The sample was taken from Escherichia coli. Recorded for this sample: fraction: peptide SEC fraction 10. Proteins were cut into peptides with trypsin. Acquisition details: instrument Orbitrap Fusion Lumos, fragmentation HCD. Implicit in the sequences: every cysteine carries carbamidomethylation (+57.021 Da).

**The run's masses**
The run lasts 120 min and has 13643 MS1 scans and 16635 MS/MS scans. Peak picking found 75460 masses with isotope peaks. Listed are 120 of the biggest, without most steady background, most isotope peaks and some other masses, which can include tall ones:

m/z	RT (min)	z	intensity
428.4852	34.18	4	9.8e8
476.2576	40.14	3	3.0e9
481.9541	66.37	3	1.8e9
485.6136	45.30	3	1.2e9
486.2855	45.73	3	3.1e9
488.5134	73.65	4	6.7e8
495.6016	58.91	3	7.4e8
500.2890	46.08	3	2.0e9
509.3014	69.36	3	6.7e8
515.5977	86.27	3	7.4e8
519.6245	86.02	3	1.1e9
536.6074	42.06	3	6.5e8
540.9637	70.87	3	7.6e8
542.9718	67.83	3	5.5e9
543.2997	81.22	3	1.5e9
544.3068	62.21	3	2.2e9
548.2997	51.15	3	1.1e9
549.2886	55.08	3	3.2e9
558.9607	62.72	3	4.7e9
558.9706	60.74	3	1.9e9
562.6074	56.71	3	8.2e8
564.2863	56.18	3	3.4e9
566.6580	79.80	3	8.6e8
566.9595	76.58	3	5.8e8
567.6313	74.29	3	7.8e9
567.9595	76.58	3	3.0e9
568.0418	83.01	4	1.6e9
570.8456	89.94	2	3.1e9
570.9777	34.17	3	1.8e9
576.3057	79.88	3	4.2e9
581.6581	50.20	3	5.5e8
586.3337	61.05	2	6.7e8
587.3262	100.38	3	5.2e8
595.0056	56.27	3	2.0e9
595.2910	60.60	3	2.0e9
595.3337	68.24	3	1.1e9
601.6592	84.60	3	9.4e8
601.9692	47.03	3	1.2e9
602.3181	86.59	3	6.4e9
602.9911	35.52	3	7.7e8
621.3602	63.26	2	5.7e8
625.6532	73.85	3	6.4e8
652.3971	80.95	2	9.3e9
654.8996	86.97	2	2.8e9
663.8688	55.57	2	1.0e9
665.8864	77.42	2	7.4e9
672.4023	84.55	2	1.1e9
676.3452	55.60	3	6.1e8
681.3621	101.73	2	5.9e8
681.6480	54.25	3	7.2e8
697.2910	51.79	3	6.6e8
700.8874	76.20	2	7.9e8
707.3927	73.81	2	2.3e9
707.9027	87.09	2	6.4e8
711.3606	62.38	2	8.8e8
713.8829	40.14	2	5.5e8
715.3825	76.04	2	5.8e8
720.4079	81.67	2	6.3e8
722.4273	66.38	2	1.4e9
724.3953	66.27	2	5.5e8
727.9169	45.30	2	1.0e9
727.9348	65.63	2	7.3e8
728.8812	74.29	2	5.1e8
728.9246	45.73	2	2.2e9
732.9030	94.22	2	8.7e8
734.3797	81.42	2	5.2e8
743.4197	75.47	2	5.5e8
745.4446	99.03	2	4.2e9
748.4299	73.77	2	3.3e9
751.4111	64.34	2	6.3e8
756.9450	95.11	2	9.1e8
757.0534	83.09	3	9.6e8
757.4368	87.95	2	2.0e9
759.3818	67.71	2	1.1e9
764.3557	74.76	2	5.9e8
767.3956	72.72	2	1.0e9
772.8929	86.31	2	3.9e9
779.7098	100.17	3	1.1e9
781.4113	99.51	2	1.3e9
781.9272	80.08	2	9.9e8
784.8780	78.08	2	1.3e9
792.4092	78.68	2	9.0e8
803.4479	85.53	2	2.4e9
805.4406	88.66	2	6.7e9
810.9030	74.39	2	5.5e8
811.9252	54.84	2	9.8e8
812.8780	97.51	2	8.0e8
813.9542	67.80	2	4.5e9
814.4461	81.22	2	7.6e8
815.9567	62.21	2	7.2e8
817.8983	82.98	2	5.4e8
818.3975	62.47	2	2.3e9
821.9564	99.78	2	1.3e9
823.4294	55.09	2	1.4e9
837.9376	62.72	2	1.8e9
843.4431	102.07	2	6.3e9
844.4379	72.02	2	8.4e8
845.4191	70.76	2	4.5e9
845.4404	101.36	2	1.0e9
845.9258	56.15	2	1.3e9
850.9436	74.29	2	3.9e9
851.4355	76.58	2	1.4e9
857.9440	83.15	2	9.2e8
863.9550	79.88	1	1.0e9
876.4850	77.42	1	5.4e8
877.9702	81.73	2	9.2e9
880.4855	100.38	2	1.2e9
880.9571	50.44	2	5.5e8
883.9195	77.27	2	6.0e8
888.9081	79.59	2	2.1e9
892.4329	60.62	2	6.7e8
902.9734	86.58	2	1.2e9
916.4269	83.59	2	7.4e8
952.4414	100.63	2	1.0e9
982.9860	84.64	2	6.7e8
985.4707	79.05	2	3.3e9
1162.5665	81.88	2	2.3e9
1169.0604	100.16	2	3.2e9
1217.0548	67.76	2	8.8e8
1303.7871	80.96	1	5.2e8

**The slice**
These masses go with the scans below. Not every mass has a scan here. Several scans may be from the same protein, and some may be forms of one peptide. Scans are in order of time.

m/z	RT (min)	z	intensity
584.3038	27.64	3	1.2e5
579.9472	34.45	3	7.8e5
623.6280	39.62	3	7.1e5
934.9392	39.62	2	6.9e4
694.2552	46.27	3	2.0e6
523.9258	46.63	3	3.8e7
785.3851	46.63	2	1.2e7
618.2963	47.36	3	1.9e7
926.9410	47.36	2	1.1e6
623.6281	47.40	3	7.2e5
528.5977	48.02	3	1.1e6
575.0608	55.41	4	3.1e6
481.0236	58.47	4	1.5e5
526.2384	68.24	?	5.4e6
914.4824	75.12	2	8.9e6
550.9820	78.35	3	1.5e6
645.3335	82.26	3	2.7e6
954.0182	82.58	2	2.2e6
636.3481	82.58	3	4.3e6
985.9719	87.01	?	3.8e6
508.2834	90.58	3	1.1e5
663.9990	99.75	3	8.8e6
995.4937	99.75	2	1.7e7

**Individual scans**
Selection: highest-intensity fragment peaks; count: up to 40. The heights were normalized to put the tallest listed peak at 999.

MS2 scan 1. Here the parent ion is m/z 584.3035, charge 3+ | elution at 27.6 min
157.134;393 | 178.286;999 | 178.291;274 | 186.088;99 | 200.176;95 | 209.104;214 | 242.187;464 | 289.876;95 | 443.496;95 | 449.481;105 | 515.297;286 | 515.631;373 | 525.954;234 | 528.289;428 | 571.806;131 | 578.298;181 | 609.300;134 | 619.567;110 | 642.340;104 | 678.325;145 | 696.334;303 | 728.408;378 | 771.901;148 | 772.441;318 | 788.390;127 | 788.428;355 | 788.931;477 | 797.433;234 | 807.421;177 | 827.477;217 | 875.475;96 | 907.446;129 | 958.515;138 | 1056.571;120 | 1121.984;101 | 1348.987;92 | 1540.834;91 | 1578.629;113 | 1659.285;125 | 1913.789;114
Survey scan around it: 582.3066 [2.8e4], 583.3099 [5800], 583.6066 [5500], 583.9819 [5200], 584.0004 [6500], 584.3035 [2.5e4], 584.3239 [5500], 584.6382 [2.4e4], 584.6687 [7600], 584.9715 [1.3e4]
Assignments:
  528.289 y9++
  728.408 y6
  696.334 b7
  827.477 y7
  209.104 b2
  578.298 prec-H2O+++
  807.421 y15++
  771.901 y14++
  678.325 b7-H2O
  958.515 y8
  609.300 b6
  571.806 y10++
First choice: HAVTEASPMVKAKD(-h2o)ER
ID confidence: 20%
Also possible: HAVTEASPMVKAKDE(-h2o)R, probability 15%
The doubt is over which residue is modified.
Protein: Small ribosomal subunit protein bS6 (rpsF, P0A4D1), if the peptide is right

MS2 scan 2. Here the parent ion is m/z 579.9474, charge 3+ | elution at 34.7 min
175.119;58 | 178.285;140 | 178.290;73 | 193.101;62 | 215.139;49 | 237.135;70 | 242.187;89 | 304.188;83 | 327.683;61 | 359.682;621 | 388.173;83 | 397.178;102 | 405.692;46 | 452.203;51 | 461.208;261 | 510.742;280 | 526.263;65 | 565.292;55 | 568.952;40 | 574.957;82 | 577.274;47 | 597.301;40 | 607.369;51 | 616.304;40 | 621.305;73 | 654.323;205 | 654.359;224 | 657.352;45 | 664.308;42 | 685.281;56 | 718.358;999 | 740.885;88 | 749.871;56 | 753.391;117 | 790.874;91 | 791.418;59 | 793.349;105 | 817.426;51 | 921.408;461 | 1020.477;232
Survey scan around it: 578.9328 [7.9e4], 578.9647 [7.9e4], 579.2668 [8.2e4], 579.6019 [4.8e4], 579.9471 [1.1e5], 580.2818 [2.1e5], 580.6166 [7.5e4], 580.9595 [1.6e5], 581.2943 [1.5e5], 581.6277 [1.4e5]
Assignments:
  718.358 y6
  359.682 y6++
  921.408 b8
  510.742 b9++
  461.208 b8++
  1020.477 b9
  654.359 y6-CH4SO
  793.349 b7
  397.178 b7++
  388.173 b7-H2O++
  621.305 y5
  237.135 b2
  327.683 y6-CH4SO++
  175.119 y1
  685.281 PDQSEQ internal
  817.426 y7
  452.203 b8-H2O++
  577.274 b5
  664.308 b6
First choice: VHPDQSEQVPGM(ox)IER
ID confidence: 98%
Protein: Small ribosomal subunit protein bS6 (rpsF, P0A4D1)

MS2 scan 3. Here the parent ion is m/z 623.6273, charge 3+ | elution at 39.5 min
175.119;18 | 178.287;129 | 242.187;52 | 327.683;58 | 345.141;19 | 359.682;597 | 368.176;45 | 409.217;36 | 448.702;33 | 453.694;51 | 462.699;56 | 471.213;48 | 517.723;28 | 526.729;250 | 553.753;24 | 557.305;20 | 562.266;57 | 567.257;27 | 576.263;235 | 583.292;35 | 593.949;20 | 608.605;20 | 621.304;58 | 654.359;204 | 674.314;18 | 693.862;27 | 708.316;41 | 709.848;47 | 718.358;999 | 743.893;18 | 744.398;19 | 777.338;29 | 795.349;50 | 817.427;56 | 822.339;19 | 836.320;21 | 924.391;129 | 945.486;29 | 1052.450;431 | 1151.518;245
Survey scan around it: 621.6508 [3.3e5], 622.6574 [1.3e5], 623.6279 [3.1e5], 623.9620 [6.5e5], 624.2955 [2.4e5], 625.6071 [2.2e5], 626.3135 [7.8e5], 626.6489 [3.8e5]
Compared with scan 2, this peptide measures about 131.04 Da heavier. Shared peaks include scan 2's y1, y5, y6, y6++ and y7. Moved by the same mass, divided by the ion's charge: scan 2's b2 to 368.176 (b3 here), b5 to 708.316 (b6 here), b6 to 795.349 (b7 here), b7 to 924.391 (b8 here), b7++ to 462.699 (b8++ here).
Assignments:
  718.358 y6
  359.682 y6++
  1052.450 b9
  526.729 b9++
  1151.518 b10
  576.263 b10++
  654.359 y6-CH4SO
  924.391 b8
  621.304 y5
  327.683 y6-CH4SO++
  817.427 y7
  462.699 b8++
  453.694 b8-H2O++
  795.349 b7
  368.176 b3
  708.316 b6
  409.217 y7++
  945.486 y8
  777.338 b7-H2O
  517.723 b9-H2O++
  567.257 b10-H2O++
  557.305 y5-CH4SO
  345.141 QSE internal
  175.119 y1
First choice: MVHPDQSEQVPGM(ox)IER
ID confidence: 98%
Protein: Small ribosomal subunit protein bS6 (rpsF, P0A4D1)

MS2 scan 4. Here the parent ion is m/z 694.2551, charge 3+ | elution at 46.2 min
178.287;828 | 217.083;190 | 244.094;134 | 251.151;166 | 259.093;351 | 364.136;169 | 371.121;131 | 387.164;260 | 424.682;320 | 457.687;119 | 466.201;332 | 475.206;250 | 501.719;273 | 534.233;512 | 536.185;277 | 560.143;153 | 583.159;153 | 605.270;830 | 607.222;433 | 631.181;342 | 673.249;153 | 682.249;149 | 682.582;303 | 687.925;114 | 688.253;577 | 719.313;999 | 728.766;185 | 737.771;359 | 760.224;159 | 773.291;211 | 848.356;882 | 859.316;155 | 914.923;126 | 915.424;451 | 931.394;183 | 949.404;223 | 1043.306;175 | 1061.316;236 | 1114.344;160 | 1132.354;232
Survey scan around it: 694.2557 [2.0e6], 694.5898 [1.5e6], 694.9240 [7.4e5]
Assignments:
  719.313 b6
  848.356 b7
  605.270 b5
  688.253 prec-H2O+++
  534.233 b4
  607.222 y6
  737.771 b13++
  259.093 y2-H2O
  466.201 b8-H2O++
  424.682 b7++
  536.185 y5
  501.719 b9-H2O++
  387.164 b3
  475.206 b8++
  1061.316 y10
  1132.354 y11
  949.404 b8
  773.291 b14++
  217.083 SE internal
  728.766 b13-H2O++
  931.394 b8-H2O
  1043.306 y10-H2O
  364.136 y3
  1114.344 y11-H2O
  760.224 y7
  859.316 b16++
  244.094 NE internal
First choice: RDDFANETADDAEAGDSEE with an aluminium ion in place of three protons (+23.958 Da) (unlocalised)
ID confidence: 90%
Protein: Small ribosomal subunit protein bS6 (rpsF, P0A4D1)

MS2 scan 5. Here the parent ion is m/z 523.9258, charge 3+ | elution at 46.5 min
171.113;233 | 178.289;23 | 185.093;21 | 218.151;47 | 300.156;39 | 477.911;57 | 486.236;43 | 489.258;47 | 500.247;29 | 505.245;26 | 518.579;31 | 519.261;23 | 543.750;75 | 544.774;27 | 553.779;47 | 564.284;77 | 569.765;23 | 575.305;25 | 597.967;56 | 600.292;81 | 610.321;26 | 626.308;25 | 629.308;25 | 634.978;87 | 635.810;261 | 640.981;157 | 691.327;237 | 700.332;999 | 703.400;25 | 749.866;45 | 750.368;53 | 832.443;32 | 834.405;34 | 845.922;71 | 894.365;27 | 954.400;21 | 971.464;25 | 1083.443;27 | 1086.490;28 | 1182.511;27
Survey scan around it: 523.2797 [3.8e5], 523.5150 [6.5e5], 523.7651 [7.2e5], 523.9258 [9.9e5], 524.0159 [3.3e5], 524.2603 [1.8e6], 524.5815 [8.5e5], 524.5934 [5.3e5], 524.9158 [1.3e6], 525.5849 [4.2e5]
Assignments:
  700.332 y12++
  635.810 y11++
  691.327 y12-H2O++
  171.113 b2
  600.292 y10++
  543.750 y9++
  750.368 y13++ isotope
  218.151 y2
  749.866 y13++
  486.236 y8++
  300.156 b3
  834.405 y7
  500.247 y13+++
  1086.490 y9
  575.305 y5
  971.464 y8
First choice: AVEALDHCVEEVAK
ID confidence: 99%
Protein: 2,3-bisphosphoglycerate-independent phosphoglycerate mutase (gpmI, Q8XDE9)

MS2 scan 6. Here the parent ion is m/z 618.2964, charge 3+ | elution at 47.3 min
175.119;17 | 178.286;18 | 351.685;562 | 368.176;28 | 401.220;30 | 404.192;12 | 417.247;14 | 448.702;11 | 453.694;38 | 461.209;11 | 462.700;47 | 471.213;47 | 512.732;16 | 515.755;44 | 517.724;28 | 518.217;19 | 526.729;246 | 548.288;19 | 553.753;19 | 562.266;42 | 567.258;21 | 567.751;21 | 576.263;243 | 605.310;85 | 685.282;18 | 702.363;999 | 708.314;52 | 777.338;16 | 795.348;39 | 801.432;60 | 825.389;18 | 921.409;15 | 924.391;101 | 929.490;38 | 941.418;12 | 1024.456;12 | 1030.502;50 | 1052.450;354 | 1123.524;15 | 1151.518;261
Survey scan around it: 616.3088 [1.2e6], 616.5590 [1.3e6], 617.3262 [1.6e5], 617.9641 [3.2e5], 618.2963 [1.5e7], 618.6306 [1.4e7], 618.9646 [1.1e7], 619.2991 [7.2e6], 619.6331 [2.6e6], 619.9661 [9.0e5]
Relative to scan 3, the neutral mass is about 15.99 Da lighter. Shared peaks include scan 3's b7, b8, b8++, b9, b9++, b10, b10++ and y1. Shifted by that mass, divided by the ion's charge: that scan's y5 to 605.310, y6 to 702.363, y6++ to 351.685, y7 to 801.432, y7++ to 401.220.
Assignments:
  702.363 y6
  351.685 y6++
  1052.450 b9
  1151.518 b10
  526.729 b9++
  576.263 b10++
  924.391 b8
  605.310 y5
  801.432 y7
  708.314 b6
  462.700 b8++
  795.348 b7
  453.694 b8-H2O++
  929.490 y8
  401.220 y7++
  368.176 b3
  517.724 b9-H2O++
  567.258 b10-H2O++
  567.751 b10-NH3++
  548.288 y4
  518.217 b9-NH3++
  685.282 PDQSEQ internal
  175.119 y1
  777.338 b7-H2O
  1123.524 a10
  417.247 y3
  1024.456 a9
First choice: MVHPDQSEQVPGMIER
ID confidence: 99%
Protein: Small ribosomal subunit protein bS6 (rpsF, P0A4D1)

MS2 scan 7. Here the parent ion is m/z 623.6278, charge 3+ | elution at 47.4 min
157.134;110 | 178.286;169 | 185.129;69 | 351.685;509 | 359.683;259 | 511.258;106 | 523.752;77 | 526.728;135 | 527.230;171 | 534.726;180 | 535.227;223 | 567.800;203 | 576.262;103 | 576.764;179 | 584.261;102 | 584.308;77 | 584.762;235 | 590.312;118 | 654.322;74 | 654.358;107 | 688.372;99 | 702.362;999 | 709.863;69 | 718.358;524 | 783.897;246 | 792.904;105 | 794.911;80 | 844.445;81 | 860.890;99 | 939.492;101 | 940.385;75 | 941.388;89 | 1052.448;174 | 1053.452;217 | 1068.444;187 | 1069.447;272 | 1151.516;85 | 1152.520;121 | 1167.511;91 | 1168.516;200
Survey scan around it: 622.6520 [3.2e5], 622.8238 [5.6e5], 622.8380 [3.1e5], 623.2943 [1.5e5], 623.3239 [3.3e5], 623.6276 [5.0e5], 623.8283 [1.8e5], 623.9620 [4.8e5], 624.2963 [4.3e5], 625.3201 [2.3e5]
Compared with scan 6, the neutral mass is about 15.99 Da heavier. Shared peaks include scan 6's y6 and y6++. Moved by the same mass, divided by the ion's charge: that scan's b8 to 940.385, b9 to 1068.444, b9++ to 534.726, b10 to 1167.511, b10++ to 584.261.
Assignments:
  702.362 y6
  351.685 y6++
  535.227 b9++ isotope
  1068.444 b9
  534.726 b9++
  584.261 b10++
  1167.511 b10
  941.388 b8 isotope
  940.385 b8
First choice: M(ox)VHPDQSEQVPGMIER
ID confidence: 50%
Protein: Small ribosomal subunit protein bS6 (rpsF, P0A4D1), if the peptide is right

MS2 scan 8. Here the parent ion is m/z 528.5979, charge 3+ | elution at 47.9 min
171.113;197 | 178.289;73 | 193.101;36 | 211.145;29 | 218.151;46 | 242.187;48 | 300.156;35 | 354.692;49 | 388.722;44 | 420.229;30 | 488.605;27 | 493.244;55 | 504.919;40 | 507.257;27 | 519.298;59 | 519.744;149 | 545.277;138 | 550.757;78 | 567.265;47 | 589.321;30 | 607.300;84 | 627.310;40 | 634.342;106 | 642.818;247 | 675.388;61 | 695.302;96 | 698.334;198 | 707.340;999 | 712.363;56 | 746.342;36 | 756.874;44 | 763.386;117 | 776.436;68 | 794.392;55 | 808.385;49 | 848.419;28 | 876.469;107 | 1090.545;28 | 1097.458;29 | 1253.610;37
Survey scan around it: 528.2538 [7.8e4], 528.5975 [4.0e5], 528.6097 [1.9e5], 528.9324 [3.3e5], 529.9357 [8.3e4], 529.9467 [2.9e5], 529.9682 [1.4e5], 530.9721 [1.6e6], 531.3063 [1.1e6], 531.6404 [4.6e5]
Assignments:
  707.340 y12++
  642.818 y11++
  698.334 y12-H2O++
  171.113 b2
  607.300 y10++
  550.757 y9++
  493.244 y8++
  218.151 y2
  756.874 y13++
  504.919 y13+++
  300.156 b3
  589.321 y5
  848.419 y7
First choice: AVEALDHCVEE(me)VAK
ID confidence: 45%
Also possible: AVEALDHCVE(me)EVAK, probability 45%
The doubt is over which residue is modified.
Protein: 2,3-bisphosphoglycerate-independent phosphoglycerate mutase (gpmI, Q8XDE9)

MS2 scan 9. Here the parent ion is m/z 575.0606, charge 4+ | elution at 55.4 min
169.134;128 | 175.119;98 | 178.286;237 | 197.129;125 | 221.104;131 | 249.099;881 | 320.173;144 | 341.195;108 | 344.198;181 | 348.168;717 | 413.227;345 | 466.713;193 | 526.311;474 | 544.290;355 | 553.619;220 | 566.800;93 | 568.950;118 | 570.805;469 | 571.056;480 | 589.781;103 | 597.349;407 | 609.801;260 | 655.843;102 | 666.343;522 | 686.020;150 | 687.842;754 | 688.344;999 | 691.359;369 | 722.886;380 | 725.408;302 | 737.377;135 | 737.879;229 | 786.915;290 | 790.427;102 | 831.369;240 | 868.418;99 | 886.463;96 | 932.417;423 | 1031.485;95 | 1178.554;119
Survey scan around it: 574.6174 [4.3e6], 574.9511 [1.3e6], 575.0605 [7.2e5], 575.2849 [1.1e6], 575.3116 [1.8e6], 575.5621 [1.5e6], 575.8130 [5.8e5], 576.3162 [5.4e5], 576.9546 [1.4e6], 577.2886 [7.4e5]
Assignments:
  666.343 b11++
  571.056 prec-NH3++++ isotope
  526.311 y4
  570.805 prec-NH3++++
  597.349 y5
  722.886 b12++
  413.227 y3
  725.408 y6
  786.915 b13++
  609.801 b10++
  686.020 y17+++
  175.119 y1
  886.463 b15++
First choice: KLGYTFNHQELLQQALTHR
ID confidence: 99%
Protein: Ribonuclease 3 (rnc, P0A7Y2)

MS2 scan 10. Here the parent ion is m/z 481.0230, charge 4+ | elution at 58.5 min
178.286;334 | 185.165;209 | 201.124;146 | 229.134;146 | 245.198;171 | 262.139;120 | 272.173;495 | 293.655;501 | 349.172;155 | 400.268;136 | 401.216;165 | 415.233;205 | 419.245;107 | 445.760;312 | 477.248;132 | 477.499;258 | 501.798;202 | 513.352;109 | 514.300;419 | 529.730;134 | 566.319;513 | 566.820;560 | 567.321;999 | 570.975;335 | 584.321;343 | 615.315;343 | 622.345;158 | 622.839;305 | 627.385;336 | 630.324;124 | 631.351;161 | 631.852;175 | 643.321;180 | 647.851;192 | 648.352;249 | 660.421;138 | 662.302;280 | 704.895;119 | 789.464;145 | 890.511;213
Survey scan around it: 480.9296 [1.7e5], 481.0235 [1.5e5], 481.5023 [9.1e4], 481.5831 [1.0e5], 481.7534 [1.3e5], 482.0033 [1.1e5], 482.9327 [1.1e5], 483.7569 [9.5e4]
Assignments:
  566.820 b10++ isotope
  566.319 b10++
  272.173 y2
  514.300 y4
  627.385 y5
  648.352 b11++ isotope
  501.798 b9++
  647.851 b11++
  401.216 y3
First choice: IHRPTIGLNEYLIEPR
ID confidence: 90%
Protein: Stress response kinase A (srkA, Q8X8H9)

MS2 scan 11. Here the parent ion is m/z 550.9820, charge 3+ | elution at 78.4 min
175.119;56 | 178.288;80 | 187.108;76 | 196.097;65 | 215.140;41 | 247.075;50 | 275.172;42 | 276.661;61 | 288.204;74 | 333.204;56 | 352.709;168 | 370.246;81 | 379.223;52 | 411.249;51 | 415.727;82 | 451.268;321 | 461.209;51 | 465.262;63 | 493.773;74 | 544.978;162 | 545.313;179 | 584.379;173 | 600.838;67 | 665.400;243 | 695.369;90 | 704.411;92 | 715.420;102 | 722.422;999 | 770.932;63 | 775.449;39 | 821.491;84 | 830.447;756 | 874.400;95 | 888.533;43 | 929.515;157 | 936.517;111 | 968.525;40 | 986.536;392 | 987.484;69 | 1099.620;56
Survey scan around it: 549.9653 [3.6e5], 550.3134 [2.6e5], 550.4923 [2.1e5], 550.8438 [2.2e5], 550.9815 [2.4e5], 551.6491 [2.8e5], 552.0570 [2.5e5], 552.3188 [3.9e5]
Assignments:
  722.422 y6
  830.447 b7
  986.536 b9
  451.268 y3
  665.400 y5
  545.313 prec-H2O+++ isotope
  584.379 b5
  352.709 y6-H2O++
  544.978 prec-H2O+++
  929.515 b8
  936.517 y8
  715.420 b6
  704.411 y6-H2O
  821.491 y7
  415.727 b7++
  370.246 b3
  288.204 y2
  493.773 b9++
  600.838 b11++
  465.262 b8++
  276.661 y4++
  1099.620 b10
  333.204 y5++
  175.119 y1
  461.209 TLMD internal
  411.249 y7++
  247.075 MD internal
  215.140 TL internal
  968.525 b9-H2O
First choice: KLQTLMDVGLTYIR
ID confidence: 99%
Protein: UvrABC system protein A (uvrA, Q8X5U9)

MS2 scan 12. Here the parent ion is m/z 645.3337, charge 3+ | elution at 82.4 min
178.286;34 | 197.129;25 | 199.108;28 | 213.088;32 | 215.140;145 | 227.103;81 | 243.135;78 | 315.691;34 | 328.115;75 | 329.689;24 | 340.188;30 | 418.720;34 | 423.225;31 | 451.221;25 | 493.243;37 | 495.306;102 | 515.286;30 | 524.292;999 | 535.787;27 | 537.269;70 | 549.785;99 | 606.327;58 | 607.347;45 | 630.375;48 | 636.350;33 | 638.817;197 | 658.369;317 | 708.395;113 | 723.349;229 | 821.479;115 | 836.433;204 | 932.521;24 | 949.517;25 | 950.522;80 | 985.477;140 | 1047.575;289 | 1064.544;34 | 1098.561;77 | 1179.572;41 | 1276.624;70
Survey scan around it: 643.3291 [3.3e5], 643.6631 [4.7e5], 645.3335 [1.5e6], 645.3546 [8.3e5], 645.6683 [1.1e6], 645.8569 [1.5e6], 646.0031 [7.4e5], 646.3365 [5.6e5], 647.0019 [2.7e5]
Assignments:
  658.369 b6
  723.349 y5
  836.433 y6
  638.817 y10++
  985.477 b9
  495.306 b5
  549.785 b10++
  1098.561 b10
  328.115 PDD internal
  537.269 y4
  1276.624 y10
  606.327 b11++
  630.375 a6
  1179.572 y9
  493.243 b9++
  418.720 y6++
  1064.544 y8
  213.088 PD internal
  423.225 y3
  949.517 y7
  329.689 b6++
First choice: GRAPLYPDDILWNFEK
ID confidence: 99%
Protein: Thioredoxin/glutathione peroxidase BtuE (btuE, P06610)

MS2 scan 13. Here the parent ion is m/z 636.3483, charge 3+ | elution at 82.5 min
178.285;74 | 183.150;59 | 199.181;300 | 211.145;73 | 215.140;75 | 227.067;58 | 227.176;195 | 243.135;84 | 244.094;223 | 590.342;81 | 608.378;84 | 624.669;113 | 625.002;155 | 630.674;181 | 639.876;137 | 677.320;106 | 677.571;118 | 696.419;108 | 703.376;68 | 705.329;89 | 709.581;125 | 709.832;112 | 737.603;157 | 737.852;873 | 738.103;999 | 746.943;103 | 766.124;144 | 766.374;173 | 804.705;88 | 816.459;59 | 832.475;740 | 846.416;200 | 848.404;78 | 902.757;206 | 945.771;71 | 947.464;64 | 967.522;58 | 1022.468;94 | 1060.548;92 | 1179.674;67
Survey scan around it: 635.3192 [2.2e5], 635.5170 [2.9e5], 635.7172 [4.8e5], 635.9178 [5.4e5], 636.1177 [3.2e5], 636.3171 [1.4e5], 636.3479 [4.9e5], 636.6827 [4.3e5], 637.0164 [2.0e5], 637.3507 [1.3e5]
Assignments:
  832.475 y15++
  244.094 b2
  630.674 prec-NH3+++
  766.374 b14-NH3++
  639.876 y11++
  696.419 y12++
  746.943 y13++
  590.342 y10++
  1179.674 y10
  967.522 y8
  227.067 b2-NH3
First choice: DQGNTIVVIEHNLDVIK
ID confidence: 90%
Protein: UvrABC system protein A (uvrA, Q8X5U9)

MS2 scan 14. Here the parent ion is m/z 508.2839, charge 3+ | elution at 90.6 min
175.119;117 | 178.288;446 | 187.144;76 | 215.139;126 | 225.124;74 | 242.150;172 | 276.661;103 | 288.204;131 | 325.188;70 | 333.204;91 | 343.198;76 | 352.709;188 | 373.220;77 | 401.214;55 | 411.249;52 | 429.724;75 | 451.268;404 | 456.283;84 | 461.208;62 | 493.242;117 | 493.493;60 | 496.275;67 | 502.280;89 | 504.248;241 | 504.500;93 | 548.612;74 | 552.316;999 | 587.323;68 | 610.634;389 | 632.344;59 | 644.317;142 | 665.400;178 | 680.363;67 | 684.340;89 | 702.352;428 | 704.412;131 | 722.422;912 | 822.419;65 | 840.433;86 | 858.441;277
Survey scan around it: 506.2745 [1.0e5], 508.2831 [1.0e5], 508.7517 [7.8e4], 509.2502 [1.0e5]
Compared with scan 11, the neutral mass is about 128.09 Da lighter. Recurring here: scan 11's y1, y2, y3, y4++, y5, y5++, y6 and y7++. Shifted by that mass: that scan's b3 to 242.150 (b2 here), b5 to 456.283 (b4 here), b6 to 587.323 (b5 here), b7 to 702.352 (b6 here), b9 to 858.441 (b8 here).
Assignments:
  552.316 y4
  722.422 y6
  702.352 b6
  451.268 y3
  858.441 b8
  352.709 y6-H2O++
  665.400 y5
  242.150 b2
  704.412 y6-H2O
  288.204 y2
  215.139 TL internal
  175.119 y1
  276.661 y4++
  333.204 y5++
  502.280 prec-H2O+++
  684.340 b6-H2O
  840.433 b8-H2O
  456.283 b4
  343.198 b3
  187.144 TL-CO internal
  225.124 b2-NH3
  325.188 b3-H2O
  587.323 b5
  461.208 TLMD internal
  632.344 y11-H2O++
  411.249 y7++
First choice: LQTLMDVGLTYIR
ID confidence: 99%
Protein: UvrABC system protein A (uvrA, Q8X5U9)

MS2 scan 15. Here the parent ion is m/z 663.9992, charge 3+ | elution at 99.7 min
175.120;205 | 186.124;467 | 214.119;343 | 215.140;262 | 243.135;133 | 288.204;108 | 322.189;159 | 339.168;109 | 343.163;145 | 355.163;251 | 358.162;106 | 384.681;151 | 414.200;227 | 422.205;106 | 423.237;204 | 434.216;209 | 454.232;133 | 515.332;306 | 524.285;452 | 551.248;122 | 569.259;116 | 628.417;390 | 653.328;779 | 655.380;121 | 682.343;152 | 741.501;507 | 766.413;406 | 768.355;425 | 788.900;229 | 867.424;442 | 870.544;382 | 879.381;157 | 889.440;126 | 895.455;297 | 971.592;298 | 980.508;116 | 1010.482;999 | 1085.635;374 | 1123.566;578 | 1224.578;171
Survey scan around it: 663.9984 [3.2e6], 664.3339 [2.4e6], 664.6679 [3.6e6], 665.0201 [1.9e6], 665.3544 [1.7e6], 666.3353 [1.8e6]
Assignments:
  1010.482 y8
  653.328 y5
  1123.566 y9
  186.124 a2
  524.285 y4
  867.424 b8
  768.355 b7
  766.413 y6
  214.119 b2
  895.455 y7
  215.140 EL-CO internal
  355.163 PQE internal
  788.900 y13++
  414.200 b4
  175.120 y1
  423.237 y3
  1224.578 b11
  322.189 y2
  682.343 PQEVID internal
  343.163 b3
  243.135 EL internal
  454.232 PQEV internal
  980.508 b9
  358.162 IDE internal
First choice: NVEAPQEVIDELETTFR
ID confidence: 99%
Protein: Small ribosomal subunit protein bS6 (rpsF, P0A4D1)

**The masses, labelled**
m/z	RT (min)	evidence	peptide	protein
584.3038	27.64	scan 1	HAVTEASPMVKAKD(-h2o)ER (only a guess)	rpsF, if the peptide is right
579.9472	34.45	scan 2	VHPDQSEQVPGM(ox)IER	rpsF
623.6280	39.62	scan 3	MVHPDQSEQVPGM(ox)IER	rpsF
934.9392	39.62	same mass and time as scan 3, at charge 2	MVHPDQSEQVPGM(ox)IER	rpsF
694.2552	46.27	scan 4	RDDFANETADDAEAGDSEE + an aluminium ion in place of three protons (+23.958 Da) (site open)	rpsF
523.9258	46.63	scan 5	AVEALDHCVEEVAK	gpmI
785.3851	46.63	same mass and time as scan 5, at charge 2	AVEALDHCVEEVAK	gpmI
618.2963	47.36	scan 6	MVHPDQSEQVPGMIER	rpsF
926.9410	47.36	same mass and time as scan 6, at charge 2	MVHPDQSEQVPGMIER	rpsF
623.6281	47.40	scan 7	M(ox)VHPDQSEQVPGMIER (uncertain)	rpsF, if the peptide is right
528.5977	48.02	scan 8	AVEALDHCVEE(me)VAK (site uncertain)	gpmI
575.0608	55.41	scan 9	KLGYTFNHQELLQQALTHR	rnc
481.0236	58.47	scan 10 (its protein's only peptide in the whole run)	IHRPTIGLNEYLIEPR	srkA (rests on one peptide)
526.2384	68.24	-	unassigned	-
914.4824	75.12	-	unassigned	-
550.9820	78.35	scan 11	KLQTLMDVGLTYIR	uvrA
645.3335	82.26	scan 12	GRAPLYPDDILWNFEK	btuE
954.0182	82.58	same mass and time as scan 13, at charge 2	DQGNTIVVIEHNLDVIK	uvrA
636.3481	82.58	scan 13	DQGNTIVVIEHNLDVIK	uvrA
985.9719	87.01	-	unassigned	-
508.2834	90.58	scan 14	LQTLMDVGLTYIR	uvrA
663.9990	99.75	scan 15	NVEAPQEVIDELETTFR	rpsF
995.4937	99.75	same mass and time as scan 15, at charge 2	NVEAPQEVIDELETTFR	rpsF

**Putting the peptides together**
- Scans 2, 3, 4, 6 and 15: 4 peptides of Small ribosomal subunit protein bS6 (rpsF, P0A4D1). These scans cover residues 9-24, 63-79 and 113-131 of its 131 residues. Scans 1 and 7 may belong here too.
- Scans 11, 13 and 14: 3 peptides of UvrABC system protein A (uvrA, Q8X5U9). These scans cover residues 809-822 and 880-896 of its 940 residues.